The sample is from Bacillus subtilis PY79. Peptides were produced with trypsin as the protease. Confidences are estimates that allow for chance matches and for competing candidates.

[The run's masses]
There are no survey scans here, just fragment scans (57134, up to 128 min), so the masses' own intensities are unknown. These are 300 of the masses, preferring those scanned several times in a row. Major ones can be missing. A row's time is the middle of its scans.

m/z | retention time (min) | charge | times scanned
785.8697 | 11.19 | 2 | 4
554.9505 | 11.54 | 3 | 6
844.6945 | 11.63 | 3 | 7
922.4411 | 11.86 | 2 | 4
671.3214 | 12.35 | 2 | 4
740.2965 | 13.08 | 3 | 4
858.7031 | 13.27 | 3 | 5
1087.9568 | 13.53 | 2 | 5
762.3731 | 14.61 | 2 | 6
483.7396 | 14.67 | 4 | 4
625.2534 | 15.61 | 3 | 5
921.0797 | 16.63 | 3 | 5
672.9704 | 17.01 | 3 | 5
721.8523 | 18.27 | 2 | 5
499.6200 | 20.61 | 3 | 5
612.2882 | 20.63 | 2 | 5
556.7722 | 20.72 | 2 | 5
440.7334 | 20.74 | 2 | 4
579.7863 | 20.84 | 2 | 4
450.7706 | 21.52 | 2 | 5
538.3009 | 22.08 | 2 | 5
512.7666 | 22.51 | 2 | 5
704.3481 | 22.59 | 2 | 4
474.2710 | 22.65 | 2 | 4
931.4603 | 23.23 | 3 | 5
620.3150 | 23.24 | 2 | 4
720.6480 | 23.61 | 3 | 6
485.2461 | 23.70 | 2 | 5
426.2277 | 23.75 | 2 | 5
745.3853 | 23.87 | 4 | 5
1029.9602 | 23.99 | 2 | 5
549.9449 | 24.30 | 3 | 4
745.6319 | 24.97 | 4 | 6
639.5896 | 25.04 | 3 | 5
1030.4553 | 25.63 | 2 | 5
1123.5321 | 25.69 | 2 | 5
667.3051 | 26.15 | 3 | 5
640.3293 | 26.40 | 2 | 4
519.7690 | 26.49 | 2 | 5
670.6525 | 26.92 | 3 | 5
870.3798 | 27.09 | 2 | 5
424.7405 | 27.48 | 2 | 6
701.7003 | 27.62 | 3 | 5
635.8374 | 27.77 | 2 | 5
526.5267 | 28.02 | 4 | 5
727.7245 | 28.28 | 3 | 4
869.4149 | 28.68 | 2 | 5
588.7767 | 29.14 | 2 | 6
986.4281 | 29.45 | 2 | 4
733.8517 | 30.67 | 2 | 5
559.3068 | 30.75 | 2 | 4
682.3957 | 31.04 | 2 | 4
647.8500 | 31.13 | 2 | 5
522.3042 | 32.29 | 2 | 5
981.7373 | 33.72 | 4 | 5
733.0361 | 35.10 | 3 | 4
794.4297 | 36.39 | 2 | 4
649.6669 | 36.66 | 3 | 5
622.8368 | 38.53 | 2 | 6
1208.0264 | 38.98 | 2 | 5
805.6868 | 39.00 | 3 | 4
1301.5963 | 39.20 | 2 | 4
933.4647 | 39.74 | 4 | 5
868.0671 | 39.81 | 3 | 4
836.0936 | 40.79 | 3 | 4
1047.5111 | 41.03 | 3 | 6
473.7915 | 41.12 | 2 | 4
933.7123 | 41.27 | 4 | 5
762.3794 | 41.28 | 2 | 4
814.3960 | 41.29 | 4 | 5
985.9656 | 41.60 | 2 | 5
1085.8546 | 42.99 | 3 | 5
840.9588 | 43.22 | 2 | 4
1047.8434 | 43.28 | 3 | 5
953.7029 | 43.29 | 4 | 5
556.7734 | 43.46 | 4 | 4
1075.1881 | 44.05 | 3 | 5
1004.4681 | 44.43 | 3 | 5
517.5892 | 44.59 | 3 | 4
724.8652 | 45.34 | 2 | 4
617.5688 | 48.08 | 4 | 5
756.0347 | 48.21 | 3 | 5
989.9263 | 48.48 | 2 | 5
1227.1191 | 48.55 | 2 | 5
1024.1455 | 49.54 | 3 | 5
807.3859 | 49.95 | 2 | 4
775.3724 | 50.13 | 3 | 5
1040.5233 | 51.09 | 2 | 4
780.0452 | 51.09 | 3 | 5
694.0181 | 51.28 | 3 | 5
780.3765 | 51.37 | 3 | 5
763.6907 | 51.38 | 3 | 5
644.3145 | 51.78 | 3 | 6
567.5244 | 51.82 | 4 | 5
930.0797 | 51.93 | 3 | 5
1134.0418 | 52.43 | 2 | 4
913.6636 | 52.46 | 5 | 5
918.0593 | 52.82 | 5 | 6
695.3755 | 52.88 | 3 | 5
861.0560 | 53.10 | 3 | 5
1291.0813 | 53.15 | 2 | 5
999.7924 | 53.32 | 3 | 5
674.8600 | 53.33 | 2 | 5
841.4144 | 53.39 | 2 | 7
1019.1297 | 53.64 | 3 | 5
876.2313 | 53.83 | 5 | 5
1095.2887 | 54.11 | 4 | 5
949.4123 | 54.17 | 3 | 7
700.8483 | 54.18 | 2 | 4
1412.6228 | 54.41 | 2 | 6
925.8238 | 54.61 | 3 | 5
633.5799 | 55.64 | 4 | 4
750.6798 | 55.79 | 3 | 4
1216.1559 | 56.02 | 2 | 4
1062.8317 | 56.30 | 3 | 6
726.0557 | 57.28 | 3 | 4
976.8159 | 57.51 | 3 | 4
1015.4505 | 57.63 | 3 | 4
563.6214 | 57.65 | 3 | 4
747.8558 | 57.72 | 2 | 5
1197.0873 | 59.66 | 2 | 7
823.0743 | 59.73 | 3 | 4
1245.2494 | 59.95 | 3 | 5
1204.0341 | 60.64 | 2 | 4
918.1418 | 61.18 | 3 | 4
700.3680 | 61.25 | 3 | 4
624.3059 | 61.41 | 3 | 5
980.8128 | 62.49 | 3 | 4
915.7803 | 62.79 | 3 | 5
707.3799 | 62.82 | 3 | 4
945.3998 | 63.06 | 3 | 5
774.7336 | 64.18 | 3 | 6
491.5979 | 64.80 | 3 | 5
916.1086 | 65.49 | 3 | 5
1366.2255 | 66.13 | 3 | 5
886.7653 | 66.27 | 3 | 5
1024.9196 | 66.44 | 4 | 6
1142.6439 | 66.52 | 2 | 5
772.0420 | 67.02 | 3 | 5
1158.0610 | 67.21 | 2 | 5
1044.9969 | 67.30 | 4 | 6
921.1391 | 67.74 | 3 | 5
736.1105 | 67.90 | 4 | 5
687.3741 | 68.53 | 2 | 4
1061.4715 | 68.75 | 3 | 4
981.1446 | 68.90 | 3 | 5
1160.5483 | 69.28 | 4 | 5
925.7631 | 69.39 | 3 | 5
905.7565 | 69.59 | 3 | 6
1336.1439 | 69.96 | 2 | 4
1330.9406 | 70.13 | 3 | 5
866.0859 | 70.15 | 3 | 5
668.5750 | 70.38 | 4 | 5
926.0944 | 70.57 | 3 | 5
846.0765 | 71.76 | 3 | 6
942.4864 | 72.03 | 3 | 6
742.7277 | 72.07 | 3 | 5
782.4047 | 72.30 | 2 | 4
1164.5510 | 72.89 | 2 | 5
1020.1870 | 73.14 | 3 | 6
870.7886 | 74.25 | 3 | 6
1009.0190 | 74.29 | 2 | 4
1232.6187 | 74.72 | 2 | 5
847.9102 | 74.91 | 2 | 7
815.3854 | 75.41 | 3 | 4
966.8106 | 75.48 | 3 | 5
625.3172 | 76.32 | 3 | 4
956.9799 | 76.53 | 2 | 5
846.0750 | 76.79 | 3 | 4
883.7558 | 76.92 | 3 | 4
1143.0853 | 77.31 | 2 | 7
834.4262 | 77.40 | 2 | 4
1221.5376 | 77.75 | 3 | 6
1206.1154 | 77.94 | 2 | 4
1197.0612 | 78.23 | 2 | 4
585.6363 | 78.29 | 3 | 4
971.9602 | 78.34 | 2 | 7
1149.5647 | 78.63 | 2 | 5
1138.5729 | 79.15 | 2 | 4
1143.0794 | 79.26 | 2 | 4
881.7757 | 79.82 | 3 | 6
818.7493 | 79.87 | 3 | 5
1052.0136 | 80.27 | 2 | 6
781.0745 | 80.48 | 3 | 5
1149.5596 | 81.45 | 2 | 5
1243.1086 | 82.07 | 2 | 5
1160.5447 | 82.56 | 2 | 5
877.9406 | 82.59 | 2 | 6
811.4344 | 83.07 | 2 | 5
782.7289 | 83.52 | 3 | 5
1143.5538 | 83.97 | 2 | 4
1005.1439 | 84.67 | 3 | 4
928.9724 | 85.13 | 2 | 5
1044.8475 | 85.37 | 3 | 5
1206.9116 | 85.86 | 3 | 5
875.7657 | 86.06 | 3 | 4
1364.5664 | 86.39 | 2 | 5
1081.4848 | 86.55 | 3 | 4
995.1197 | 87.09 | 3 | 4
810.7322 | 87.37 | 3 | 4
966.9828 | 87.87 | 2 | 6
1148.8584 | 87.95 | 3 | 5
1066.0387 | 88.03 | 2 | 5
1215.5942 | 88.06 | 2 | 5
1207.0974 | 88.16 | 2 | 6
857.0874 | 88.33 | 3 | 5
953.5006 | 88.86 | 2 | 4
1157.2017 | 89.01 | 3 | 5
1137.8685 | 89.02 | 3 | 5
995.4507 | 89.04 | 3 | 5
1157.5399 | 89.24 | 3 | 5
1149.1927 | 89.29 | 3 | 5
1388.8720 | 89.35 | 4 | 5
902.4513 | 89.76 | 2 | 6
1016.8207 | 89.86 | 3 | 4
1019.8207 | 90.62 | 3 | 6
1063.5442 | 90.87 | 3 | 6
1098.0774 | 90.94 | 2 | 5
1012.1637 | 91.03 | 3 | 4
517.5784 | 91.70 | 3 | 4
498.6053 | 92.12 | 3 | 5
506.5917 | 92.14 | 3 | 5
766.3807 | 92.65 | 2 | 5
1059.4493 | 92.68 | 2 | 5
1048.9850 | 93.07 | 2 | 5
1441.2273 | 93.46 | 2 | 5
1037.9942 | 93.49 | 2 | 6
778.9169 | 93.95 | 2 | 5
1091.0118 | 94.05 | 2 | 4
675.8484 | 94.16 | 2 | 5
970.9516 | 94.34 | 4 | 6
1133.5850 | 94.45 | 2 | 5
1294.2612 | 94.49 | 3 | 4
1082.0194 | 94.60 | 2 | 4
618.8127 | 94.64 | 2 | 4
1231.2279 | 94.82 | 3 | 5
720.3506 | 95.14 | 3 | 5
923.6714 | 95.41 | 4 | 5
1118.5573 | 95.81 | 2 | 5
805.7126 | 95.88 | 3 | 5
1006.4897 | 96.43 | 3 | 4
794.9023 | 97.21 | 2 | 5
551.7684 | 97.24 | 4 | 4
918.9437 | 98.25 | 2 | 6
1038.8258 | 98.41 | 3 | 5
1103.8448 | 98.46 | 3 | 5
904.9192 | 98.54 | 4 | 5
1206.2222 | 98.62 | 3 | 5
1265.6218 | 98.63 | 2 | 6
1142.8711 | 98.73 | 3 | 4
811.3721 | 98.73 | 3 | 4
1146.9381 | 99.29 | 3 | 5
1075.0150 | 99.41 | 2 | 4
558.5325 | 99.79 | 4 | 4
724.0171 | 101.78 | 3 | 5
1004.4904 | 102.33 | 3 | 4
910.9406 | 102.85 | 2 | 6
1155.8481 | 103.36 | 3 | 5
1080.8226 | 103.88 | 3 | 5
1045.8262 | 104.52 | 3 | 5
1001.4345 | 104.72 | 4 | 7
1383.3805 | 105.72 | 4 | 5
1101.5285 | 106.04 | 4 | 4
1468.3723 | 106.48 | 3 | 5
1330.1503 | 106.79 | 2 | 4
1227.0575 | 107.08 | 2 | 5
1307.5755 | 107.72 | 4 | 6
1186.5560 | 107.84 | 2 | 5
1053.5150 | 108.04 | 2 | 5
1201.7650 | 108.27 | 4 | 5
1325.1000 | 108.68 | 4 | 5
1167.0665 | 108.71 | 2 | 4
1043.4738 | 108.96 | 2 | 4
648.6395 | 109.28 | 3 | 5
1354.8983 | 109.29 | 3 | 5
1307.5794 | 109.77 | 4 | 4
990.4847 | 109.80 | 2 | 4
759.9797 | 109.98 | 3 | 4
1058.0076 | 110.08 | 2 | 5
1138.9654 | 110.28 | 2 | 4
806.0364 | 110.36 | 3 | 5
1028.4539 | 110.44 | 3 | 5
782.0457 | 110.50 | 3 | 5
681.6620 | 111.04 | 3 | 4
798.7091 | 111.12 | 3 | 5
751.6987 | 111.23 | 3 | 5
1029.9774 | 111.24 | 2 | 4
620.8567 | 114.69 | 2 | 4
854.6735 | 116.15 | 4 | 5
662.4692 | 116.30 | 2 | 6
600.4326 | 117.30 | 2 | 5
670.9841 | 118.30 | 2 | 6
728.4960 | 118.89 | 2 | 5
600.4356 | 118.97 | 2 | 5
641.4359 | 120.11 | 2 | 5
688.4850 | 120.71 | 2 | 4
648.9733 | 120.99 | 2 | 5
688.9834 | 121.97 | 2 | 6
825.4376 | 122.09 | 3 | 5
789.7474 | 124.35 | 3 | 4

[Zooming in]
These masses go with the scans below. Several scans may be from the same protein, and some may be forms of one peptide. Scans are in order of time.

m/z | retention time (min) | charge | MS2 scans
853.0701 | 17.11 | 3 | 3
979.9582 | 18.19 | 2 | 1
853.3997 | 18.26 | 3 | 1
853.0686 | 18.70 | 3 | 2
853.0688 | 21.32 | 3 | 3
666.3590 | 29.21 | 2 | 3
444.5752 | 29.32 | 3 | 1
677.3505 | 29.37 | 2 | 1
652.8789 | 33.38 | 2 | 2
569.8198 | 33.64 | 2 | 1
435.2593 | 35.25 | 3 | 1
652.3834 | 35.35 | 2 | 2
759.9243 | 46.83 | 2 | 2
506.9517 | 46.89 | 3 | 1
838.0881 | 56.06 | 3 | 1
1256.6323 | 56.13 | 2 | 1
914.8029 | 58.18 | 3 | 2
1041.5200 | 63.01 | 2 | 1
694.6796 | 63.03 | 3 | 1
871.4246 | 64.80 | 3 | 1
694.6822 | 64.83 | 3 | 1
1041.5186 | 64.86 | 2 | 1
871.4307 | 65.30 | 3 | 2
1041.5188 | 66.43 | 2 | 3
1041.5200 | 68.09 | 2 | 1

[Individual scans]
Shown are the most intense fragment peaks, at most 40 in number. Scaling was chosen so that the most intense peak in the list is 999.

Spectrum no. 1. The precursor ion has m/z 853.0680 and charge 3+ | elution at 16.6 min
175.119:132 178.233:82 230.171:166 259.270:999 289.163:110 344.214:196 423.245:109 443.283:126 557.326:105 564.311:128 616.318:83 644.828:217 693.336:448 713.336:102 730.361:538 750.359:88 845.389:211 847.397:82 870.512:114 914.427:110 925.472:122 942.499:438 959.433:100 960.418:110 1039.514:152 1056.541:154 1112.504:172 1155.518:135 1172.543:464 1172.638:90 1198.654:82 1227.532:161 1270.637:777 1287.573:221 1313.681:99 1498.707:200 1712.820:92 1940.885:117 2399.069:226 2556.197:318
Putative peptide: [TMT6plex]-NVNNRDNVDN[Deamidated]NVNDNVNNNR 99%
From: Probable spore germination lipoprotein YhcN (yhcN, P54598)
Peak assignments:
175.119 132 y1
178.233 82 none
230.171 166 intact tag
259.270 999 none
289.163 110 y2
344.214 196 b1
423.245 109 none
443.283 126 b2
557.326 105 b3
564.311 128 none
616.318 83 y5
644.828 217 none
693.336 448 b10²⁺
713.336 102 y6-NH3
730.361 538 y6
750.359 88 b11²⁺
845.389 211 y7
847.397 82 precursor-NH3³⁺
870.512 114 none
914.427 110 b14²⁺
925.472 122 b6-NH3
942.499 438 b6
959.433 100 y8
960.418 110 none
1039.514 152 b7-NH3
1056.541 154 b7
1112.504 172 none
1155.518 135 y10-NH3
1172.543 464 y10
1172.638 90 none
1198.654 82 none
1227.532 161 none
1270.637 777 b9
1287.573 221 y11
1313.681 99 none
1498.707 200 none
1712.820 92 b13
1940.885 117 none
2399.069 226 none
2556.197 318 none

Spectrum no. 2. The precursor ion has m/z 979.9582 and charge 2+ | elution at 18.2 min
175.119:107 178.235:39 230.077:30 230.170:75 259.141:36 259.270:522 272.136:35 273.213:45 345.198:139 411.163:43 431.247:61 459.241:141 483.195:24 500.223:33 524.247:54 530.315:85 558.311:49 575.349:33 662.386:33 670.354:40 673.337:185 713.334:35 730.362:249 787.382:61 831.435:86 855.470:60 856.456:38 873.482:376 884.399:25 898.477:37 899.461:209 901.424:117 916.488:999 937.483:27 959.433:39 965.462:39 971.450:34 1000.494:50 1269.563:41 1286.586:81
Compared with scan 1, this peptide measures about 598.28 Da lighter. Recurring here: that scan's y1, y6 and y8.
Putative peptide: [TMT6plex]-DNVDNNVNDNVNNNR 99%
From: Probable spore germination lipoprotein YhcN (yhcN, P54598)
Peak assignments:
175.119 107 y1
178.235 39 none
230.077 30 none
230.170 75 intact tag
259.141 36 none
259.270 522 none
272.136 35 y2-NH3
273.213 45 none
345.198 139 b1
411.163 43 none
431.247 61 a2
459.241 141 b2
483.195 24 none
500.223 33 y4-NH3
524.247 54 none
530.315 85 a3
558.311 49 b3
575.349 33 none
662.386 33 none
670.354 40 none
673.337 185 b4
713.334 35 y6-NH3
730.362 249 y6
787.382 61 b5
831.435 86 none
855.470 60 none
856.456 38 none
873.482 376 none
884.399 25 b6-NH3
898.477 37 none
899.461 209 none
901.424 117 b6
916.488 999 none
937.483 27 none
959.433 39 y8
965.462 39 none
971.450 34 precursor-NH3²⁺
1000.494 50 b7
1269.563 41 y11-NH3
1286.586 81 y11

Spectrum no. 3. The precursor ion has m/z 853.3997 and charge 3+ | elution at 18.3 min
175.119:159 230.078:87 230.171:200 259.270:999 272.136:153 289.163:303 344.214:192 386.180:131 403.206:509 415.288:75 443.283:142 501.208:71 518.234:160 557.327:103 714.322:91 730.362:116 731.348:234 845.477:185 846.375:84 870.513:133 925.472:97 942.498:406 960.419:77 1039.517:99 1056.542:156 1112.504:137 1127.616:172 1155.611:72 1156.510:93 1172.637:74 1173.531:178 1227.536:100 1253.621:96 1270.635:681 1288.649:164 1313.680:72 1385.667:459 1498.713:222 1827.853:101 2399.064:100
Against scan 1, this peptide measures about 1.00 Da heavier. The peaks in common include that scan's b1, b2, b3, b6, b7, b9, y1 and y2. Moved by the same mass: that scan's y6 to 731.348, y7 to 846.375, y8 to 960.419, y10 to 1173.531.
Putative peptide: [TMT6plex]-NVNNRDNVDN[Deamidated]NVNDNVN[Deamidated]NNR 80%; or [TMT6plex]-NVNNRDNVDNNVNDNVN[Deamidated]NNR via the M+1 peak 20%
From: Probable spore germination lipoprotein YhcN (yhcN, P54598)
Peak assignments (first sequence):
175.119 159 y1
230.078 87 int DN
230.171 200 intact tag
259.270 999 none
272.136 153 y2-NH3
289.163 303 y2
344.214 192 b1
386.180 131 y3-NH3
403.206 509 y3
415.288 75 a2
443.283 142 b2
501.208 71 y4-NH3
518.234 160 y4
557.327 103 b3
714.322 91 y6-NH3
730.362 116 none
731.348 234 y6
845.477 185 none
846.375 84 y7
870.513 133 none
925.472 97 b6-NH3
942.498 406 b6
960.419 77 y8
1039.517 99 b7-NH3
1056.542 156 b7
1112.504 137 none
1127.616 172 a8
1155.611 72 b8
1156.510 93 y10-NH3
1172.637 74 none
1173.531 178 y10
1227.536 100 none
1253.621 96 b9-NH3
1270.635 681 b9
1288.649 164 none
1313.680 72 none
1385.667 459 b10
1498.713 222 none
1827.853 101 b14
2399.064 100 none

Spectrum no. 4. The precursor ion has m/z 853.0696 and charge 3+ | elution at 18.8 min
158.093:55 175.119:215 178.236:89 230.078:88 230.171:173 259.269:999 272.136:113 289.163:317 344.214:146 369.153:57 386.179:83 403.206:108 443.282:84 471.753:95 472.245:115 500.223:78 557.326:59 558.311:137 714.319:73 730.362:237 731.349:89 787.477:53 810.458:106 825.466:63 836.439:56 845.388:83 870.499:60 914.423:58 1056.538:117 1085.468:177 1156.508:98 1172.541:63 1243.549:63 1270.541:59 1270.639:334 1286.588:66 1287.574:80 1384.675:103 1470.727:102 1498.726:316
The same precursor as scan 1, but 2 min later. A modification may sit on another residue here, which would move the fragments between the two sites. The peaks in common include that scan's b7, b9, b14²⁺, y1, y2, y6, y7 and y11.
Putative peptide: [TMT6plex]-NVNNRDNVDNNVN[Deamidated]DNVNNNR 85%; or [TMT6plex]-NVNNRDNVDN[Deamidated]NVNDNVNNNR 10%
These differ only in where the modification sits.
From: Probable spore germination lipoprotein YhcN (yhcN, P54598)
Peak assignments (first sequence):
158.093 55 y1-NH3
175.119 215 y1
178.236 89 none
230.078 88 int DN
230.171 173 intact tag
259.269 999 none
272.136 113 y2-NH3
289.163 317 y2
344.214 146 b1
369.153 57 none
386.179 83 y3-NH3
403.206 108 y3
443.282 84 b2
471.753 95 b6²⁺
472.245 115 none
500.223 78 y4-NH3
557.326 59 b3
558.311 137 none
714.319 73 none
730.362 237 y6
731.349 89 none
787.477 53 none
810.458 106 none
825.466 63 none
836.439 56 none
845.388 83 y7
870.499 60 none
914.423 58 b14²⁺
1056.538 117 b7
1085.468 177 none
1156.508 98 y10-NH3
1172.541 63 none
1243.549 63 none
1270.541 59 y11-NH3
1270.639 334 b9
1286.588 66 none
1287.574 80 y11
1384.675 103 b10
1470.727 102 a11
1498.726 316 b11

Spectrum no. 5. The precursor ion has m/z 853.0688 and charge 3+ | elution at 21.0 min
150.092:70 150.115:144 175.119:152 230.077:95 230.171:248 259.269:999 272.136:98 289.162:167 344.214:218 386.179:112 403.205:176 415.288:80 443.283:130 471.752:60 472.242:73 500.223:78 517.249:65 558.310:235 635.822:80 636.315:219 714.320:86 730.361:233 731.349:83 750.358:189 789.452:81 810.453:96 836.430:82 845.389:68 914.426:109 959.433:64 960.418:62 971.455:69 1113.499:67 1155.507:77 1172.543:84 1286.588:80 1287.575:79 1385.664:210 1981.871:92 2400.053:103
The same precursor as scan 1, but 4 min later. A modification may sit on another residue here, which would move the fragments between the two sites. Shared peaks include that scan's b11²⁺, b14²⁺, y1, y2, y6, y7, y8 and y10.
Putative peptide: [TMT6plex]-NVN[Deamidated]NRDNVDNNVNDNVNNNR 55%; or [TMT6plex]-NVNNRDNVDN[Deamidated]NVNDNVNNNR 30%; or [TMT6plex]-NVNNRDN[Deamidated]VDNNVNDNVNNNR 5%
These differ only in where the modification sits.
From: Probable spore germination lipoprotein YhcN (yhcN, P54598)
Peak assignments (first sequence):
150.092 70 none
150.115 144 none
175.119 152 y1
230.077 95 int N[Deamidated]N
230.171 248 intact tag
259.269 999 none
272.136 98 y2-NH3
289.162 167 y2
344.214 218 b1
386.179 112 y3-NH3
403.205 176 y3
415.288 80 a2
443.283 130 b2
471.752 60 none
472.242 73 b6²⁺
500.223 78 y4-NH3
517.249 65 y4
558.310 235 b3
635.822 80 none
636.315 219 b9²⁺
714.320 86 none
730.361 233 y6
731.349 83 none
750.358 189 b11²⁺
789.452 81 none
810.453 96 none
836.430 82 none
845.389 68 y7
914.426 109 b14²⁺
959.433 64 y8
960.418 62 none
971.455 69 b15²⁺
1113.499 67 none
1155.507 77 y10-NH3
1172.543 84 y10
1286.588 80 y11
1287.575 79 none
1385.664 210 b10
1981.871 92 y17-H2O
2400.053 103 none

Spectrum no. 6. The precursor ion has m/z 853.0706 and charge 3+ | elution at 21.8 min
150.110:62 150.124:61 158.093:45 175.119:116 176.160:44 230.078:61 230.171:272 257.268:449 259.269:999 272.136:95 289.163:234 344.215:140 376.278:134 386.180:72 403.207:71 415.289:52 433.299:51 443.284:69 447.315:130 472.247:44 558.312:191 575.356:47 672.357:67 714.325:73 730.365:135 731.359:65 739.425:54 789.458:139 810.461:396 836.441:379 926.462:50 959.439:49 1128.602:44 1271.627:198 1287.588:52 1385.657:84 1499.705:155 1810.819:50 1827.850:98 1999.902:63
Same precursor as scan 4, but 3 min later. A modification may sit on another residue here, which would move the fragments between the two sites. Shared peaks include that scan's b1, b2, y1, y2, y3 and y6.
Putative peptide: [TMT6plex]-NVN[Deamidated]NRDNVDNNVNDNVNNNR 95%
From: Probable spore germination lipoprotein YhcN (yhcN, P54598)
Peak assignments:
150.110 62 none
150.124 61 none
158.093 45 y1-NH3
175.119 116 y1
176.160 44 none
230.078 61 none
230.171 272 intact tag
257.268 449 none
259.269 999 none
272.136 95 y2-NH3
289.163 234 y2
344.215 140 b1
376.278 134 none
386.180 72 y3-NH3
403.207 71 y3
415.289 52 a2
433.299 51 none
443.284 69 b2
447.315 130 none
472.247 44 b6²⁺
558.312 191 b3
575.356 47 none
672.357 67 b4
714.325 73 none
730.365 135 y6
731.359 65 none
739.425 54 none
789.458 139 none
810.461 396 none
836.441 379 none
926.462 50 b6-NH3
959.439 49 y8
1128.602 44 none
1271.627 198 b9
1287.588 52 none
1385.657 84 b10
1499.705 155 b11
1810.819 50 b14-NH3
1827.850 98 b14
1999.902 63 y17

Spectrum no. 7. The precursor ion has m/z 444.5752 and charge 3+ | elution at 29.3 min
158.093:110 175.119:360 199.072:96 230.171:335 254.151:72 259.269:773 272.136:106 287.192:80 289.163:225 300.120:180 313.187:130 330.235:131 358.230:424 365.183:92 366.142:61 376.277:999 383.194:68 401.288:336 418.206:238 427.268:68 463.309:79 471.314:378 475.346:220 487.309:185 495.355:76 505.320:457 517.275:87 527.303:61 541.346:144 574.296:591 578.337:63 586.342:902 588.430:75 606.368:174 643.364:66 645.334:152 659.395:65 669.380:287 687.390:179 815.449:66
Putative peptide: [TMT6plex]-GALDTAGVENR 99%
From: Small ribosomal subunit protein uS12 (rpsL, P21472)
Peak assignments:
158.093 110 y1-NH3
175.119 360 y1
199.072 96 none
230.171 335 intact tag
254.151 72 none
259.269 773 none
272.136 106 y2-NH3
287.192 80 b1
289.163 225 y2
300.120 180 none
313.187 130 none
330.235 131 a2
358.230 424 b2
365.183 92 y7-NH3²⁺
366.142 61 none
376.277 999 none
383.194 68 none
401.288 336 none
418.206 238 y3
427.268 68 none
463.309 79 none
471.314 378 b3
475.346 220 none
487.309 185 none
495.355 76 none
505.320 457 none
517.275 87 y4
527.303 61 none
541.346 144 none
574.296 591 y5
578.337 63 none
586.342 902 b4
588.430 75 none
606.368 174 none
643.364 66 none
645.334 152 y6
659.395 65 a5
669.380 287 b5-H2O
687.390 179 b5
815.449 66 b7

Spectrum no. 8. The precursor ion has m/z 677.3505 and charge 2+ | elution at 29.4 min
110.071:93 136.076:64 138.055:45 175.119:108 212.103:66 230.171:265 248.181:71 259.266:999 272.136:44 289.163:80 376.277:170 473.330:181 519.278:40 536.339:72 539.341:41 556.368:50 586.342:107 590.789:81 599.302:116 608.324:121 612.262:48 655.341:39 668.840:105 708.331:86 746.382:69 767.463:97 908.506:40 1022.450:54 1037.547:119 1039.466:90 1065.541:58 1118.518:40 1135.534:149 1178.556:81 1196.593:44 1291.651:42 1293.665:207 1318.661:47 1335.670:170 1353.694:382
Putative peptide: [TMT6plex]-GALDTAGVENR + a sodium ion in place of a proton (+21.982 Da) (site open) 40%
From: Small ribosomal subunit protein uS12 (rpsL, P21472), if the peptide is right
Peak assignments:
110.071 93 none
136.076 64 none
138.055 45 none
175.119 108 y1
212.103 66 none
230.171 265 intact tag
248.181 71 none
259.266 999 none
272.136 44 y2-NH3
289.163 80 y2
376.277 170 none
473.330 181 none
519.278 40 none
536.339 72 none
539.341 41 none
556.368 50 none
586.342 107 none
590.789 81 none
599.302 116 none
608.324 121 b4
612.262 48 none
655.341 39 none
668.840 105 precursor-NH3²⁺
708.331 86 none
746.382 69 y7
767.463 97 none
908.506 40 none
1022.450 54 none
1037.547 119 a9
1039.466 90 none
1065.541 58 b9
1118.518 40 none
1135.534 149 none
1178.556 81 none
1196.593 44 none
1291.651 42 none
1293.665 207 none
1318.661 47 none
1335.670 170 none
1353.694 382 precursor

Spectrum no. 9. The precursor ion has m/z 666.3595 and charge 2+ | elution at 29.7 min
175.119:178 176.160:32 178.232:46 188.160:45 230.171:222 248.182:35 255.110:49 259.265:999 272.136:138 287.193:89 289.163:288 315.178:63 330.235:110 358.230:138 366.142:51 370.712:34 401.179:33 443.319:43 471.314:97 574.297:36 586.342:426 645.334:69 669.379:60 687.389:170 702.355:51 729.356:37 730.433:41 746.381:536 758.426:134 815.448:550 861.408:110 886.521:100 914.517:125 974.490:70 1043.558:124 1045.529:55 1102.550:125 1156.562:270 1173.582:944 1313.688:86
The same neutral mass as scan 7, at another charge and at about the same time. The peaks in common include that scan's b3, b4, b5, b7, y1, y2, y5 and y6.
Putative peptide: [TMT6plex]-GALDTAGVENR 99%
From: Small ribosomal subunit protein uS12 (rpsL, P21472)
Peak assignments:
175.119 178 y1
176.160 32 none
178.232 46 none
188.160 45 none
230.171 222 intact tag
248.182 35 none
255.110 49 none
259.265 999 none
272.136 138 y2-NH3
287.193 89 b1
289.163 288 y2
315.178 63 none
330.235 110 a2
358.230 138 b2
366.142 51 none
370.712 34 none
401.179 33 y3-NH3
443.319 43 a3
471.314 97 b3
574.297 36 y5
586.342 426 b4
645.334 69 y6
669.379 60 b5-H2O
687.389 170 b5
702.355 51 none
729.356 37 y7-NH3
730.433 41 a6
746.381 536 y7
758.426 134 b6
815.448 550 b7
861.408 110 y8
886.521 100 a8
914.517 125 b8
974.490 70 y9
1043.558 124 b9
1045.529 55 y10
1102.550 125 none
1156.562 270 none
1173.582 944 none
1313.688 86 none

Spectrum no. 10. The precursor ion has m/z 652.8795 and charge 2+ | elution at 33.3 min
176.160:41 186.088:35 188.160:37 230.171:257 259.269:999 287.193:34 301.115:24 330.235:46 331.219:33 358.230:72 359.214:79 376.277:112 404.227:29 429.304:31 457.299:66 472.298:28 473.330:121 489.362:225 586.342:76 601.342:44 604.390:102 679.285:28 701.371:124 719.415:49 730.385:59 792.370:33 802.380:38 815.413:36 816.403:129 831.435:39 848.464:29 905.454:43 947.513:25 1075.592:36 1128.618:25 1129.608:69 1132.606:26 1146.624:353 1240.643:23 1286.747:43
Putative peptide: [TMT6plex]-GAVEN[Deamidated]N[Deamidated]LK[TMT6plex] 99%
From: Probable spore germination lipoprotein YhcN (yhcN, P54598)
Peak assignments:
176.160 41 none
186.088 35 none
188.160 37 none
230.171 257 intact tag
259.269 999 none
287.193 34 b1
301.115 24 none
330.235 46 a2
331.219 33 none
358.230 72 b2
359.214 79 none
376.277 112 y1
404.227 29 none
429.304 31 a3
457.299 66 b3
472.298 28 none
473.330 121 none
489.362 225 y2
586.342 76 b4
601.342 44 none
604.390 102 y3
679.285 28 none
701.371 124 b5
719.415 49 y4
730.385 59 none
792.370 33 none
802.380 38 none
815.413 36 none
816.403 129 b6
831.435 39 y5-NH3
848.464 29 y5
905.454 43 none
947.513 25 none
1075.592 36 none
1128.618 25 none
1129.608 69 none
1132.606 26 none
1146.624 353 none
1240.643 23 none
1286.747 43 none

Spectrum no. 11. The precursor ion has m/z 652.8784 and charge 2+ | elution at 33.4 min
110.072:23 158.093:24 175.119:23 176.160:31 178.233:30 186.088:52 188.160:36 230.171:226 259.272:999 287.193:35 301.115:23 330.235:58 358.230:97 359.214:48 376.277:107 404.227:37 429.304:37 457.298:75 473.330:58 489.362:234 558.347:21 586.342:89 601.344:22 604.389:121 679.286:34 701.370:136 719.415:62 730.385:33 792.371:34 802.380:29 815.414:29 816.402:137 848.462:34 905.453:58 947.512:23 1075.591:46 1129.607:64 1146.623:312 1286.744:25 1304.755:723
The same precursor as scan 10 and at about the same time. Recurring here: scan 10's b4, b5, b6, y1, y2, y3, y4 and y5.
Putative peptide: [TMT6plex]-GAVEN[Deamidated]N[Deamidated]LK[TMT6plex] 99%
From: Probable spore germination lipoprotein YhcN (yhcN, P54598)
Peak assignments:
110.072 23 none
158.093 24 none
175.119 23 none
176.160 31 none
178.233 30 none
186.088 52 none
188.160 36 none
230.171 226 intact tag
259.272 999 none
287.193 35 b1
301.115 23 none
330.235 58 a2
358.230 97 b2
359.214 48 none
376.277 107 y1
404.227 37 none
429.304 37 a3
457.298 75 b3
473.330 58 none
489.362 234 y2
558.347 21 a4
586.342 89 b4
601.344 22 none
604.389 121 y3
679.286 34 none
701.370 136 b5
719.415 62 y4
730.385 33 none
792.371 34 none
802.380 29 none
815.414 29 none
816.402 137 b6
848.462 34 y5
905.453 58 none
947.512 23 none
1075.591 46 none
1129.607 64 none
1146.623 312 none
1286.744 25 none
1304.755 723 precursor

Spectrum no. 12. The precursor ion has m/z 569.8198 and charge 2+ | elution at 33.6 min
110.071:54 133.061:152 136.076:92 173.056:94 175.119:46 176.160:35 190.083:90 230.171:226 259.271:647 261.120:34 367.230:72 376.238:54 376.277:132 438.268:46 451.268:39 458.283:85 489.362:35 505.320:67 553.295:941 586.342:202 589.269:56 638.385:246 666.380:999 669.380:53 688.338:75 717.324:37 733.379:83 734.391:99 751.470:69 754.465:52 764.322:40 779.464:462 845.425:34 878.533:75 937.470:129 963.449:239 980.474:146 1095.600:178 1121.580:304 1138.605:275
Putative peptide: [TMT6plex]-HADIIVAGN 90%
From: Probable spore germination lipoprotein YhcN (yhcN, P54598)
Peak assignments:
110.071 54 imm H
133.061 152 y1
136.076 92 none
173.056 94 y2-NH3
175.119 46 none
176.160 35 none
190.083 90 y2
230.171 226 intact tag
259.271 647 none
261.120 34 y3
367.230 72 b1
376.238 54 none
376.277 132 none
438.268 46 b2
451.268 39 none
458.283 85 none
489.362 35 none
505.320 67 none
553.295 941 b3
586.342 202 none
589.269 56 none
638.385 246 a4
666.380 999 b4
669.380 53 none
688.338 75 none
717.324 37 none
733.379 83 none
734.391 99 none
751.470 69 a5
754.465 52 none
764.322 40 none
779.464 462 b5
845.425 34 none
878.533 75 b6
937.470 129 none
963.449 239 none
980.474 146 none
1095.600 178 none
1121.580 304 none
1138.605 275 none

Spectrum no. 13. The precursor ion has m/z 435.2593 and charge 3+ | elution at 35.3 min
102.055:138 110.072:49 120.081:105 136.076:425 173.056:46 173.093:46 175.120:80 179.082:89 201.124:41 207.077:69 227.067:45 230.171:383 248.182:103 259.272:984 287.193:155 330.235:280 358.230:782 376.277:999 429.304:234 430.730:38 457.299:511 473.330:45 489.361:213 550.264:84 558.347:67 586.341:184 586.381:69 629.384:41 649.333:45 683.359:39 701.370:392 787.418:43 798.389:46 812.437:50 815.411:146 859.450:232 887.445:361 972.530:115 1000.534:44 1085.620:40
Relative to scan 11, this peptide measures about 0.99 Da lighter. Shared peaks include scan 11's b1, b2, b3, b4, b5, y1 and y2. Moved by the same mass: scan 11's b6 to 815.411.
Putative peptide: [TMT6plex]-GAVEN[Deamidated]NLK[TMT6plex] 98%
From: Probable spore germination lipoprotein YhcN (yhcN, P54598)
Peak assignments:
102.055 138 imm E
110.072 49 none
120.081 105 none
136.076 425 none
173.056 46 none
173.093 46 none
175.120 80 none
179.082 89 none
201.124 41 none
207.077 69 none
227.067 45 none
230.171 383 intact tag
248.182 103 none
259.272 984 none
287.193 155 b1
330.235 280 a2
358.230 782 b2
376.277 999 y1
429.304 234 a3
430.730 38 none
457.299 511 b3
473.330 45 none
489.361 213 y2
550.264 84 none
558.347 67 a4
586.341 184 b4
586.381 69 y3-NH3
629.384 41 none
649.333 45 none
683.359 39 b5-H2O
701.370 392 b5
787.418 43 a6
798.389 46 b6-NH3
812.437 50 none
815.411 146 b6
859.450 232 none
887.445 361 none
972.530 115 none
1000.534 44 none
1085.620 40 none

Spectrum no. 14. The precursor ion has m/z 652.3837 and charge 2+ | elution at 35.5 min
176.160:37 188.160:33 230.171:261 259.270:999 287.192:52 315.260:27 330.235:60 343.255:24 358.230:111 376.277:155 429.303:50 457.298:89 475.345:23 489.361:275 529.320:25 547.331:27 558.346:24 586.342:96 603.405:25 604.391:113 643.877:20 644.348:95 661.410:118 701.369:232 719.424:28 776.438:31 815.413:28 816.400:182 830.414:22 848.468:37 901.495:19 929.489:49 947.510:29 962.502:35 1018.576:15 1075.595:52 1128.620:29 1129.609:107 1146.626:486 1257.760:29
Same neutral mass as scan 13, at another charge and at about the same time. Shared peaks include that scan's b1, b2, b3, b4, b5, b6, y1 and y2.
Putative peptide: [TMT6plex]-GAVEN[Deamidated]NLK[TMT6plex] 98%
From: Probable spore germination lipoprotein YhcN (yhcN, P54598)
Peak assignments:
176.160 37 none
188.160 33 none
230.171 261 intact tag
259.270 999 none
287.192 52 b1
315.260 27 none
330.235 60 a2
343.255 24 none
358.230 111 b2
376.277 155 y1
429.303 50 a3
457.298 89 b3
475.345 23 none
489.361 275 y2
529.320 25 none
547.331 27 none
558.346 24 a4
586.342 96 b4
603.405 25 y3
604.391 113 none
643.877 20 precursor-NH3²⁺
644.348 95 none
661.410 118 none
701.369 232 b5
719.424 28 none
776.438 31 none
815.413 28 b6
816.400 182 none
830.414 22 none
848.468 37 none
901.495 19 none
929.489 49 none
947.510 29 none
962.502 35 none
1018.576 15 none
1075.595 52 none
1128.620 29 none
1129.609 107 none
1146.626 486 none
1257.760 29 none

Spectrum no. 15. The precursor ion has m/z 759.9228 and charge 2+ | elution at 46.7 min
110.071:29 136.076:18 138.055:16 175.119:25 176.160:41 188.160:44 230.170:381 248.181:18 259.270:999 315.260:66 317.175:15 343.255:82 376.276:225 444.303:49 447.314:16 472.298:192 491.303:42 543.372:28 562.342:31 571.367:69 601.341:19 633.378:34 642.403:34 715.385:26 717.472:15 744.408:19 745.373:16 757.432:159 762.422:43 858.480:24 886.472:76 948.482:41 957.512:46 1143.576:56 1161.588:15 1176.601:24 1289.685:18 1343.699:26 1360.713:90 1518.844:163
Putative peptide: [TMT6plex]-LEVADEAADK[TMT6plex] 99%
From: Probable spore germination lipoprotein YhcN (yhcN, P54598)
Peak assignments:
110.071 29 none
136.076 18 none
138.055 16 none
175.119 25 none
176.160 41 none
188.160 44 none
230.170 381 intact tag
248.181 18 none
259.270 999 none
315.260 66 a1
317.175 15 none
343.255 82 b1
376.276 225 y1
444.303 49 a2
447.314 16 none
472.298 192 b2
491.303 42 y2
543.372 28 a3
562.342 31 y3
571.367 69 b3
601.341 19 none
633.378 34 y4
642.403 34 b4
715.385 26 none
717.472 15 none
744.408 19 y5-H2O
745.373 16 none
757.432 159 b5
762.422 43 y5
858.480 24 a6
886.472 76 b6
948.482 41 y7
957.512 46 b7
1143.576 56 b9
1161.588 15 none
1176.601 24 y9
1289.685 18 none
1343.699 26 none
1360.713 90 none
1518.844 163 precursor

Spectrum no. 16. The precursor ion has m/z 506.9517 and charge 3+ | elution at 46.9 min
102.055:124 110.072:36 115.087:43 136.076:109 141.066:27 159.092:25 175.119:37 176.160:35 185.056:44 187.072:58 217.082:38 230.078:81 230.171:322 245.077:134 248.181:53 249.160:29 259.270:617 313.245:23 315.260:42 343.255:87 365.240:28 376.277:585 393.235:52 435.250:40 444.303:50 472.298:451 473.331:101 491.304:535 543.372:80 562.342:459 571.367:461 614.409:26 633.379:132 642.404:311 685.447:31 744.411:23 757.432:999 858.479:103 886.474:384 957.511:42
The same neutral mass as scan 15, in a different charge state and at about the same time. Recurring here: scan 15's b4, b5, b6, b7, y1, y2, y3 and y4.
Putative peptide: [TMT6plex]-LEVADEAADK[TMT6plex] 99%
From: Probable spore germination lipoprotein YhcN (yhcN, P54598)
Peak assignments:
102.055 124 imm E
110.072 36 none
115.087 43 none
136.076 109 none
141.066 27 none
159.092 25 none
175.119 37 none
176.160 35 none
185.056 44 none
187.072 58 int AD
217.082 38 int DE-CO
230.078 81 none
230.171 322 intact tag
245.077 134 int DE
248.181 53 none
249.160 29 none
259.270 617 none
313.245 23 none
315.260 42 a1
343.255 87 b1
365.240 28 none
376.277 585 y1
393.235 52 none
435.250 40 none
444.303 50 a2
472.298 451 b2
473.331 101 none
491.304 535 y2
543.372 80 a3
562.342 459 y3
571.367 461 b3
614.409 26 a4
633.379 132 y4
642.404 311 b4
685.447 31 none
744.411 23 y5-H2O
757.432 999 b5
858.479 103 a6
886.474 384 b6
957.511 42 b7

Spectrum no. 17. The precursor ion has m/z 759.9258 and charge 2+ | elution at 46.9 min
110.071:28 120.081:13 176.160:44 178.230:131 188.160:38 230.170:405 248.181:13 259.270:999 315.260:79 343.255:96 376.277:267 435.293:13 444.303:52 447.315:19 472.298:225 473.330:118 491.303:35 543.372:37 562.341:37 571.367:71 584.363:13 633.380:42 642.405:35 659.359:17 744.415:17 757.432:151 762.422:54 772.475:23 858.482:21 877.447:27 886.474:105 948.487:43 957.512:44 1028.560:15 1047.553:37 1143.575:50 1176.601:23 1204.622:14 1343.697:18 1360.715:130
Same neutral mass as scan 16, in a different charge state and at about the same time. Recurring here: that scan's b4, b5, b6, b7, y1, y2, y3 and y4.
Putative peptide: [TMT6plex]-LEVADEAADK[TMT6plex] 99%
From: Probable spore germination lipoprotein YhcN (yhcN, P54598)
Peak assignments:
110.071 28 none
120.081 13 none
176.160 44 none
178.230 131 none
188.160 38 none
230.170 405 intact tag
248.181 13 none
259.270 999 none
315.260 79 a1
343.255 96 b1
376.277 267 y1
435.293 13 none
444.303 52 a2
447.315 19 none
472.298 225 b2
473.330 118 none
491.303 35 y2
543.372 37 a3
562.341 37 y3
571.367 71 b3
584.363 13 none
633.380 42 y4
642.405 35 b4
659.359 17 none
744.415 17 y5-H2O
757.432 151 b5
762.422 54 y5
772.475 23 none
858.482 21 a6
877.447 27 y6
886.474 105 b6
948.487 43 y7
957.512 44 b7
1028.560 15 none
1047.553 37 y8
1143.575 50 b9
1176.601 23 y9
1204.622 14 none
1343.697 18 none
1360.715 130 none

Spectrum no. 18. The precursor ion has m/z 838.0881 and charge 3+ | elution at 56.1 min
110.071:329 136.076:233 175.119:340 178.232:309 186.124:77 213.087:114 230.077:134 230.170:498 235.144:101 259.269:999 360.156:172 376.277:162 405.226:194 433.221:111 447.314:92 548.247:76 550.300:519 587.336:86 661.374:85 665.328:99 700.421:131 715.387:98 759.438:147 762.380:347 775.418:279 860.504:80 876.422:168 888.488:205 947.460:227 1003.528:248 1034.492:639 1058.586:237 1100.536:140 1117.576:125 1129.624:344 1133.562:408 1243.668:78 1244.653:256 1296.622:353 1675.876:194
Putative peptide: STDK[TMT6plex]NIDNVYVSANPDFVER 99%
From: Probable spore germination lipoprotein YhcN (yhcN, P54598)
Peak assignments:
110.071 329 none
136.076 233 imm Y
175.119 340 y1
178.232 309 none
186.124 77 none
213.087 114 int PD
230.077 134 int DN
230.170 498 intact tag
235.144 101 none
259.269 999 none
360.156 172 int PDF
376.277 162 none
405.226 194 none
433.221 111 none
447.314 92 none
548.247 76 none
550.300 519 y4
587.336 86 int DK[TMT6plex]N
661.374 85 b4
665.328 99 y5
700.421 131 int DK[TMT6plex]NI
715.387 98 none
759.438 147 none
762.380 347 y6
775.418 279 b5
860.504 80 none
876.422 168 y7
888.488 205 none
947.460 227 y8
1003.528 248 b7
1034.492 639 y9
1058.586 237 none
1100.536 140 b8-NH3
1117.576 125 b8
1129.624 344 none
1133.562 408 y10
1243.668 78 none
1244.653 256 none
1296.622 353 y11
1675.876 194 none

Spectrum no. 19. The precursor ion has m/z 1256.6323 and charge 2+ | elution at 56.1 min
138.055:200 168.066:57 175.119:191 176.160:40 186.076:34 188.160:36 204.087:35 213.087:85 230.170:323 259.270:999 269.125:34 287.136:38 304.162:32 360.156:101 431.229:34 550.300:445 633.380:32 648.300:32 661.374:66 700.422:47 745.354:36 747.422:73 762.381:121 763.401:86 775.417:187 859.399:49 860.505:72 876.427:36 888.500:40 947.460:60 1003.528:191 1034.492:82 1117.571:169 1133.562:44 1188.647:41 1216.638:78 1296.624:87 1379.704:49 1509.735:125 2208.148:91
Same neutral mass as scan 18, at another charge and at about the same time. Recurring here: that scan's y1, y4, y6, y7, y8, y9, y10 and y11.
Putative peptide: STDK[TMT6plex]NIDNVYVSANPDFVER 99%
From: Probable spore germination lipoprotein YhcN (yhcN, P54598)
Peak assignments:
138.055 200 none
168.066 57 none
175.119 191 y1
176.160 40 none
186.076 34 none
188.160 36 none
204.087 35 none
213.087 85 int PD
230.170 323 intact tag
259.270 999 none
269.125 34 none
287.136 38 y2-NH3
304.162 32 y2
360.156 101 int PDF
431.229 34 none
550.300 445 y4
633.380 32 a4
648.300 32 y5-NH3
661.374 66 b4
700.422 47 int DK[TMT6plex]NI
745.354 36 y6-NH3
747.422 73 a5
762.381 121 y6
763.401 86 none
775.417 187 b5
859.399 49 y7-NH3
860.505 72 a6
876.427 36 y7
888.500 40 b6
947.460 60 y8
1003.528 191 b7
1034.492 82 y9
1117.571 169 b8
1133.562 44 y10
1188.647 41 a9
1216.638 78 b9
1296.624 87 y11
1379.704 49 b10
1509.735 125 y13
2208.148 91 none

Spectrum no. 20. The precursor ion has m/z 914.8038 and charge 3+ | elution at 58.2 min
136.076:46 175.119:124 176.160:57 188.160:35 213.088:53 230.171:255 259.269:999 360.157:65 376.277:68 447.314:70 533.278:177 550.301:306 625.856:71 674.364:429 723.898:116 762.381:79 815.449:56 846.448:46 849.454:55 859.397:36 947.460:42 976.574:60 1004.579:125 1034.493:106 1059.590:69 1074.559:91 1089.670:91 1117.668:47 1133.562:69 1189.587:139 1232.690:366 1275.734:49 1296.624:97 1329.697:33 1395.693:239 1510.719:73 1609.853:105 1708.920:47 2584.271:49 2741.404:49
Against scan 19, this peptide measures about 230.14 Da heavier. The peaks in common include scan 19's y1, y4, y6, y8, y9, y10 and y11. Moved by the same mass: scan 19's b10 to 1609.853.
Putative peptide: [TMT6plex]-STDK[TMT6plex]NIDN[Deamidated]VYVSANPDFVER 99%
From: Probable spore germination lipoprotein YhcN (yhcN, P54598)
Peak assignments:
136.076 46 imm Y
175.119 124 y1
176.160 57 none
188.160 35 none
213.088 53 int PD
230.171 255 intact tag
259.269 999 none
360.157 65 int PDF
376.277 68 none
447.314 70 none
533.278 177 b3
550.301 306 y4
625.856 71 none
674.364 429 b8²⁺
723.898 116 b9²⁺
762.381 79 y6
815.449 56 none
846.448 46 b11-NH3²⁺
849.454 55 none
859.397 36 y7-NH3
947.460 42 y8
976.574 60 none
1004.579 125 b5
1034.493 106 y9
1059.590 69 none
1074.559 91 none
1089.670 91 a6
1117.668 47 b6
1133.562 69 y10
1189.587 139 none
1232.690 366 b7
1275.734 49 none
1296.624 97 y11
1329.697 33 b8-H2O
1395.693 239 y12
1510.719 73 y13
1609.853 105 b10
1708.920 47 b11
2584.271 49 none
2741.404 49 none

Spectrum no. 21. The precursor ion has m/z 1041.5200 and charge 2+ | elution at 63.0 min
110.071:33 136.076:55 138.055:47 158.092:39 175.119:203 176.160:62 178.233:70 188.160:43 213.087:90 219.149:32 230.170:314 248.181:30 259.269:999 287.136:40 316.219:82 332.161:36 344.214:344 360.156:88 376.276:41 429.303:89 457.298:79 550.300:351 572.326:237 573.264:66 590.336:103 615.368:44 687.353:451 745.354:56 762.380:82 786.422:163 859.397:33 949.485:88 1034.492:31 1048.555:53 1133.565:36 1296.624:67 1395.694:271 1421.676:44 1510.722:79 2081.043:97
Against scan 20, the neutral mass is about 660.36 Da lighter. Recurring here: that scan's y1, y4, y6, y9, y10, y11, y12 and y13. Shifted by that mass: scan 20's b5 to 344.214 (b1 here), b6 to 457.298 (b2 here), b7 to 572.326 (b3 here), b10 to 949.485 (b6 here), b11 to 1048.555 (b7 here).
Putative peptide: [TMT6plex]-NIDN[Deamidated]VYVSANPDFVER 99%
From: Probable spore germination lipoprotein YhcN (yhcN, P54598)
Peak assignments:
110.071 33 none
136.076 55 imm Y
138.055 47 none
158.092 39 y1-NH3
175.119 203 y1
176.160 62 none
178.233 70 none
188.160 43 none
213.087 90 int PD
219.149 32 none
230.170 314 intact tag
248.181 30 none
259.269 999 none
287.136 40 y2-NH3
316.219 82 a1
332.161 36 none
344.214 344 b1
360.156 88 int PDF
376.276 41 none
429.303 89 a2
457.298 79 b2
550.300 351 y4
572.326 237 b3
573.264 66 none
590.336 103 none
615.368 44 none
687.353 451 b4
745.354 56 y6-NH3
762.380 82 y6
786.422 163 b5
859.397 33 y7-NH3
949.485 88 b6
1034.492 31 y9
1048.555 53 b7
1133.565 36 y10
1296.624 67 y11
1395.694 271 y12
1421.676 44 none
1510.722 79 y13
2081.043 97 none

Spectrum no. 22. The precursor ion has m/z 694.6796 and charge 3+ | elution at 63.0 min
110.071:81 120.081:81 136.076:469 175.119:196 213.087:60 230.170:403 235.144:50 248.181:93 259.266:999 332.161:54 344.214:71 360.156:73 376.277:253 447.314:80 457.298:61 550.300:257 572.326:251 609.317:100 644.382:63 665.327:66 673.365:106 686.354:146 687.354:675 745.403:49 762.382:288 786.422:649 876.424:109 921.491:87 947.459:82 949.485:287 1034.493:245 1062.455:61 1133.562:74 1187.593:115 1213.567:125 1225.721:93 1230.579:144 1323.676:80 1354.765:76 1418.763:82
The same neutral mass as scan 21, at another charge and at about the same time. Recurring here: that scan's b4, b5, b6, y1, y4, y6, y9 and y10.
Putative peptide: [TMT6plex]-NIDN[Deamidated]VYVSANPDFVER 99%
From: Probable spore germination lipoprotein YhcN (yhcN, P54598)
Peak assignments:
110.071 81 none
120.081 81 imm F
136.076 469 imm Y
175.119 196 y1
213.087 60 int PD
230.170 403 intact tag
235.144 50 none
248.181 93 none
259.266 999 none
332.161 54 none
344.214 71 b1
360.156 73 int PDF
376.277 253 none
447.314 80 none
457.298 61 b2
550.300 257 y4
572.326 251 b3
609.317 100 none
644.382 63 none
665.327 66 y5
673.365 106 none
686.354 146 none
687.354 675 b4
745.403 49 none
762.382 288 y6
786.422 649 b5
876.424 109 y7
921.491 87 a6
947.459 82 y8
949.485 287 b6
1034.493 245 y9
1062.455 61 none
1133.562 74 y10
1187.593 115 none
1213.567 125 none
1225.721 93 none
1230.579 144 none
1323.676 80 none
1354.765 76 none
1418.763 82 none

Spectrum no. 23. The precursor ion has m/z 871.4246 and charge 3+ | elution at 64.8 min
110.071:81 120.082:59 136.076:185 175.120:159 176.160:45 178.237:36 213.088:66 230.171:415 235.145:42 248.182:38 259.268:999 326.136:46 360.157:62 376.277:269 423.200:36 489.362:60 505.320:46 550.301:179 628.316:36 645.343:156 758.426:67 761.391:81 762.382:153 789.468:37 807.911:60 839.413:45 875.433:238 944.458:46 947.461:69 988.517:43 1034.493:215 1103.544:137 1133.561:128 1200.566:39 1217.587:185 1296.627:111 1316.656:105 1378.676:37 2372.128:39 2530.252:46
Against scan 19, this peptide measures about 100.00 Da heavier. Shared peaks include scan 19's y1, y4, y6, y8, y9, y10 and y11. Shifted by that mass: scan 19's b4 to 761.391, b5 to 875.433, b6 to 988.517, b7 to 1103.544, b8 to 1217.587.
Putative peptide: [TMT6plex]-STDK[Succinyl]NIDNVYVSANPDFVER 90%
From: Probable spore germination lipoprotein YhcN (yhcN, P54598)
Peak assignments:
110.071 81 none
120.082 59 imm F
136.076 185 imm Y
175.120 159 y1
176.160 45 none
178.237 36 none
213.088 66 int PD
230.171 415 intact tag
235.145 42 none
248.182 38 none
259.268 999 none
326.136 46 none
360.157 62 int PDF
376.277 269 none
423.200 36 none
489.362 60 none
505.320 46 none
550.301 179 y4
628.316 36 none
645.343 156 none
758.426 67 none
761.391 81 b4
762.382 153 y6
789.468 37 none
807.911 60 none
839.413 45 none
875.433 238 b5
944.458 46 none
947.461 69 y8
988.517 43 b6
1034.493 215 y9
1103.544 137 b7
1133.561 128 y10
1200.566 39 b8-NH3
1217.587 185 b8
1296.627 111 y11
1316.656 105 b9
1378.676 37 y12-NH3
2372.128 39 none
2530.252 46 none

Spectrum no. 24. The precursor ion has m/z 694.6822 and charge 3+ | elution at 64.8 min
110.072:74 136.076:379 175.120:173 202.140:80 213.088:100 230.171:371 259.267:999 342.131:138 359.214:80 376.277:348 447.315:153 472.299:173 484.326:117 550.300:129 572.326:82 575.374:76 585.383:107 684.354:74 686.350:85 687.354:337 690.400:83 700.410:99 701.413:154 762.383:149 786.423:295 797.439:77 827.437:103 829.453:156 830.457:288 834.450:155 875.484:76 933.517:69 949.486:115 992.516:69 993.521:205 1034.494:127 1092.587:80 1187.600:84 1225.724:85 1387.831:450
Same neutral mass as scan 21, in a different charge state, but 2 min later. Shared peaks include scan 21's b3, b4, b5, b6, y1, y4, y6 and y9.
Putative peptide: [TMT6plex]-NIDN[Deamidated]VYVSANPDFVER 95%
From: Probable spore germination lipoprotein YhcN (yhcN, P54598)
Peak assignments:
110.072 74 none
136.076 379 imm Y
175.120 173 y1
202.140 80 none
213.088 100 none
230.171 371 intact tag
259.267 999 none
342.131 138 none
359.214 80 none
376.277 348 none
447.315 153 none
472.299 173 none
484.326 117 none
550.300 129 y4
572.326 82 b3
575.374 76 none
585.383 107 none
684.354 74 none
686.350 85 none
687.354 337 b4
690.400 83 none
700.410 99 none
701.413 154 none
762.383 149 y6
786.423 295 b5
797.439 77 none
827.437 103 none
829.453 156 none
830.457 288 none
834.450 155 none
875.484 76 none
933.517 69 none
949.486 115 b6
992.516 69 none
993.521 205 none
1034.494 127 y9
1092.587 80 none
1187.600 84 none
1225.724 85 none
1387.831 450 none

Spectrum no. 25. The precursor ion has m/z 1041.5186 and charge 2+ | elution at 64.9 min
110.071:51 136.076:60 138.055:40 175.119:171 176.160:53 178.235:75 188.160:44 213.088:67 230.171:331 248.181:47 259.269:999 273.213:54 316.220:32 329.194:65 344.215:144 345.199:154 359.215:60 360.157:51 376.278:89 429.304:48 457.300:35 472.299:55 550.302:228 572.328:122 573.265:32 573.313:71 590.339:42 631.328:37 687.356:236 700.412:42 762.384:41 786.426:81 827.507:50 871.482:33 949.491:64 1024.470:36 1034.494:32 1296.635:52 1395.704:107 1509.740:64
The same neutral mass as scan 24, in a different charge state and at about the same time. Shared peaks include that scan's b3, b4, b5, b6, y1, y4, y6 and y9.
Putative peptide: [TMT6plex]-NIDN[Deamidated]VYVSANPDFVER 70%; or [TMT6plex]-N[Deamidated]IDNVYVSANPDFVER 20%
These differ only in where the modification sits.
From: Probable spore germination lipoprotein YhcN (yhcN, P54598)
Peak assignments (first sequence):
110.071 51 none
136.076 60 imm Y
138.055 40 none
175.119 171 y1
176.160 53 none
178.235 75 none
188.160 44 none
213.088 67 none
230.171 331 intact tag
248.181 47 none
259.269 999 none
273.213 54 none
316.220 32 a1
329.194 65 none
344.215 144 b1
345.199 154 none
359.215 60 none
360.157 51 int PDF
376.278 89 none
429.304 48 a2
457.300 35 b2
472.299 55 none
550.302 228 y4
572.328 122 b3
573.265 32 none
573.313 71 none
590.339 42 none
631.328 37 none
687.356 236 b4
700.412 42 none
762.384 41 y6
786.426 81 b5
827.507 50 none
871.482 33 none
949.491 64 b6
1024.470 36 none
1034.494 32 y9
1296.635 52 y11
1395.704 107 y12
1509.740 64 none

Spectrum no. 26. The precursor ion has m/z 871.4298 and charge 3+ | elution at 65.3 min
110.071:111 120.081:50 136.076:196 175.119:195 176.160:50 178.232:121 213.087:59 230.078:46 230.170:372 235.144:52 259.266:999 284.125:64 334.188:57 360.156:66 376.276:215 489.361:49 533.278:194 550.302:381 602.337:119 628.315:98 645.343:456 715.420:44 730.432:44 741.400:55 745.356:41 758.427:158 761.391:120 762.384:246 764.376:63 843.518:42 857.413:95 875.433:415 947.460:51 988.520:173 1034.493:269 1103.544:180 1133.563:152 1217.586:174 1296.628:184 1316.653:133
Same precursor as scan 23. The peaks in common include that scan's b9, y1, y4, y6, y8, y9, y10 and y11.
Putative peptide: [TMT6plex]-STDK[Succinyl]NIDNVYVSANPDFVER 90%
From: Probable spore germination lipoprotein YhcN (yhcN, P54598)
Peak assignments:
110.071 111 none
120.081 50 imm F
136.076 196 imm Y
175.119 195 y1
176.160 50 none
178.232 121 none
213.087 59 int PD
230.078 46 int DN
230.170 372 intact tag
235.144 52 none
259.266 999 none
284.125 64 none
334.188 57 none
360.156 66 int PDF
376.276 215 none
489.361 49 none
533.278 194 b3
550.302 381 y4
602.337 119 none
628.315 98 none
645.343 456 none
715.420 44 none
730.432 44 none
741.400 55 none
745.356 41 y6-NH3
758.427 158 none
761.391 120 b4
762.384 246 y6
764.376 63 none
843.518 42 none
857.413 95 none
875.433 415 b5
947.460 51 y8
988.520 173 b6
1034.493 269 y9
1103.544 180 b7
1133.563 152 y10
1217.586 174 b8
1296.628 184 y11
1316.653 133 b9

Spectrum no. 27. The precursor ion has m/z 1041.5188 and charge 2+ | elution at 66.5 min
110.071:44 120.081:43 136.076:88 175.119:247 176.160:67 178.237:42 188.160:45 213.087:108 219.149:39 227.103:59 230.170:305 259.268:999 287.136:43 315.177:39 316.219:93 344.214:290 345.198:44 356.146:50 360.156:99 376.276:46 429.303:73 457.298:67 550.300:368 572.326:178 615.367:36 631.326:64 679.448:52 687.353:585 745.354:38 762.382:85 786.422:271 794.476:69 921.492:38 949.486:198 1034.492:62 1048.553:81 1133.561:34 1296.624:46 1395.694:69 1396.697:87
Same neutral mass as scan 24, at another charge, but 2 min later. The peaks in common include scan 24's b3, b4, b5, b6, y1, y4, y6 and y9.
Putative peptide: [TMT6plex]-NIDN[Deamidated]VYVSANPDFVER 99%
From: Probable spore germination lipoprotein YhcN (yhcN, P54598)
Peak assignments:
110.071 44 none
120.081 43 imm F
136.076 88 imm Y
175.119 247 y1
176.160 67 none
178.237 42 none
188.160 45 none
213.087 108 int PD
219.149 39 none
227.103 59 none
230.170 305 intact tag
259.268 999 none
287.136 43 y2-NH3
315.177 39 none
316.219 93 a1
344.214 290 b1
345.198 44 none
356.146 50 none
360.156 99 int PDF
376.276 46 none
429.303 73 a2
457.298 67 b2
550.300 368 y4
572.326 178 b3
615.367 36 none
631.326 64 none
679.448 52 none
687.353 585 b4
745.354 38 y6-NH3
762.382 85 y6
786.422 271 b5
794.476 69 none
921.492 38 a6
949.486 198 b6
1034.492 62 y9
1048.553 81 b7
1133.561 34 y10
1296.624 46 y11
1395.694 69 y12
1396.697 87 y12 13C

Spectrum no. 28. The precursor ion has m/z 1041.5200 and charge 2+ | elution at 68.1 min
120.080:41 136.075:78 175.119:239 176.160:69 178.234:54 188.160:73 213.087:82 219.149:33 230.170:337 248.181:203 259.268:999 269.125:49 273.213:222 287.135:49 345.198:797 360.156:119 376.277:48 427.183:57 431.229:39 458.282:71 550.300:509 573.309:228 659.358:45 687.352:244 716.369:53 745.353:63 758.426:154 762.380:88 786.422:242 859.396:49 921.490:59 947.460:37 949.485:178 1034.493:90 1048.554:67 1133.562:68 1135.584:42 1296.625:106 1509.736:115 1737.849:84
Same precursor as scan 21, but 5 min later. A modification may sit on another residue here, which would move the fragments between the two sites. The peaks in common include scan 21's b6, b7, y1, y4, y6, y9, y10 and y11.
Putative peptide: [TMT6plex]-N[Deamidated]IDNVYVSANPDFVER 99%
From: Probable spore germination lipoprotein YhcN (yhcN, P54598)
Peak assignments:
120.080 41 imm F
136.075 78 imm Y
175.119 239 y1
176.160 69 none
178.234 54 none
188.160 73 none
213.087 82 int PD
219.149 33 none
230.170 337 intact tag
248.181 203 none
259.268 999 none
269.125 49 none
273.213 222 none
287.135 49 y2-NH3
345.198 797 b1
360.156 119 int PDF
376.277 48 none
427.183 57 none
431.229 39 none
458.282 71 b2
550.300 509 y4
573.309 228 b3
659.358 45 a4
687.352 244 b4
716.369 53 none
745.353 63 y6-NH3
758.426 154 a5
762.380 88 y6
786.422 242 b5
859.396 49 y7-NH3
921.490 59 a6
947.460 37 y8
949.485 178 b6
1034.493 90 y9
1048.554 67 b7
1133.562 68 y10
1135.584 42 b8
1296.625 106 y11
1509.736 115 y13
1737.849 84 y15

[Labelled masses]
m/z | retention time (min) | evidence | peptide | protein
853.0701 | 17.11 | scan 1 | [TMT6plex]-NVNNRDNVDN[Deamidated]NVNDNVNNNR | yhcN
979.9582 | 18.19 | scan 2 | [TMT6plex]-DNVDNNVNDNVNNNR | yhcN
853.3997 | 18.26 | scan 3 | [TMT6plex]-NVNNRDNVDN[Deamidated]NVNDNVN[Deamidated]NNR (modification uncertain) | yhcN
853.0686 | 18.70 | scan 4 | [TMT6plex]-NVNNRDNVDNNVN[Deamidated]DNVNNNR (site uncertain) | yhcN
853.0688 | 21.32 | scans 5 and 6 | [TMT6plex]-NVN[Deamidated]NRDNVDNNVNDNVNNNR | yhcN
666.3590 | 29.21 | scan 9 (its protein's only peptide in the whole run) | [TMT6plex]-GALDTAGVENR | rpsL (rests on one peptide)
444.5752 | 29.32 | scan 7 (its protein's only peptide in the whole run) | [TMT6plex]-GALDTAGVENR | rpsL (rests on one peptide)
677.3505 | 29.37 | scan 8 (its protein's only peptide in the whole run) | [TMT6plex]-GALDTAGVENR and a sodium ion in place of a proton (+21.982 Da), position not fixed by the fragments (only a guess) | rpsL, if the peptide is right (rests on one peptide)
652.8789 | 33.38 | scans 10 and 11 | [TMT6plex]-GAVEN[Deamidated]N[Deamidated]LK[TMT6plex] | yhcN
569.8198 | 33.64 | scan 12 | [TMT6plex]-HADIIVAGN | yhcN
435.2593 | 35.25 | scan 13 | [TMT6plex]-GAVEN[Deamidated]NLK[TMT6plex] | yhcN
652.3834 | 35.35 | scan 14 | [TMT6plex]-GAVEN[Deamidated]NLK[TMT6plex] | yhcN
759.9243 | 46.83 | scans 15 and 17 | [TMT6plex]-LEVADEAADK[TMT6plex] | yhcN
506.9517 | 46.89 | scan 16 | [TMT6plex]-LEVADEAADK[TMT6plex] | yhcN
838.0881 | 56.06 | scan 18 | STDK[TMT6plex]NIDNVYVSANPDFVER | yhcN
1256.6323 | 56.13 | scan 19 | STDK[TMT6plex]NIDNVYVSANPDFVER | yhcN
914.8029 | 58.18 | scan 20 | [TMT6plex]-STDK[TMT6plex]NIDN[Deamidated]VYVSANPDFVER | yhcN
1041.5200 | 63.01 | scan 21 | [TMT6plex]-NIDN[Deamidated]VYVSANPDFVER | yhcN
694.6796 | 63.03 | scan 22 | [TMT6plex]-NIDN[Deamidated]VYVSANPDFVER | yhcN
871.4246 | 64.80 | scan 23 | [TMT6plex]-STDK[Succinyl]NIDNVYVSANPDFVER | yhcN
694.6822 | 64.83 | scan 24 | [TMT6plex]-NIDN[Deamidated]VYVSANPDFVER | yhcN
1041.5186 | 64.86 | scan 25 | [TMT6plex]-NIDN[Deamidated]VYVSANPDFVER (site uncertain) | yhcN
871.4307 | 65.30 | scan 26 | [TMT6plex]-STDK[Succinyl]NIDNVYVSANPDFVER | yhcN
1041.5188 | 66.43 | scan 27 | [TMT6plex]-NIDN[Deamidated]VYVSANPDFVER | yhcN
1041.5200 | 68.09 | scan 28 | [TMT6plex]-N[Deamidated]IDNVYVSANPDFVER | yhcN

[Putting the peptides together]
- Scans 1, 2, 3, 4, 5, 6, 10, 11, 12, 13, 14, 15, 16, 17, 18, 19, 20, 21, 22, 23, 24, 25, 26, 27 and 28: 7 peptides of Probable spore germination lipoprotein YhcN (yhcN, P54598). These scans cover residues 51-70, 81-90, 99-107, 121-128 and 137-156 of its 189 residues.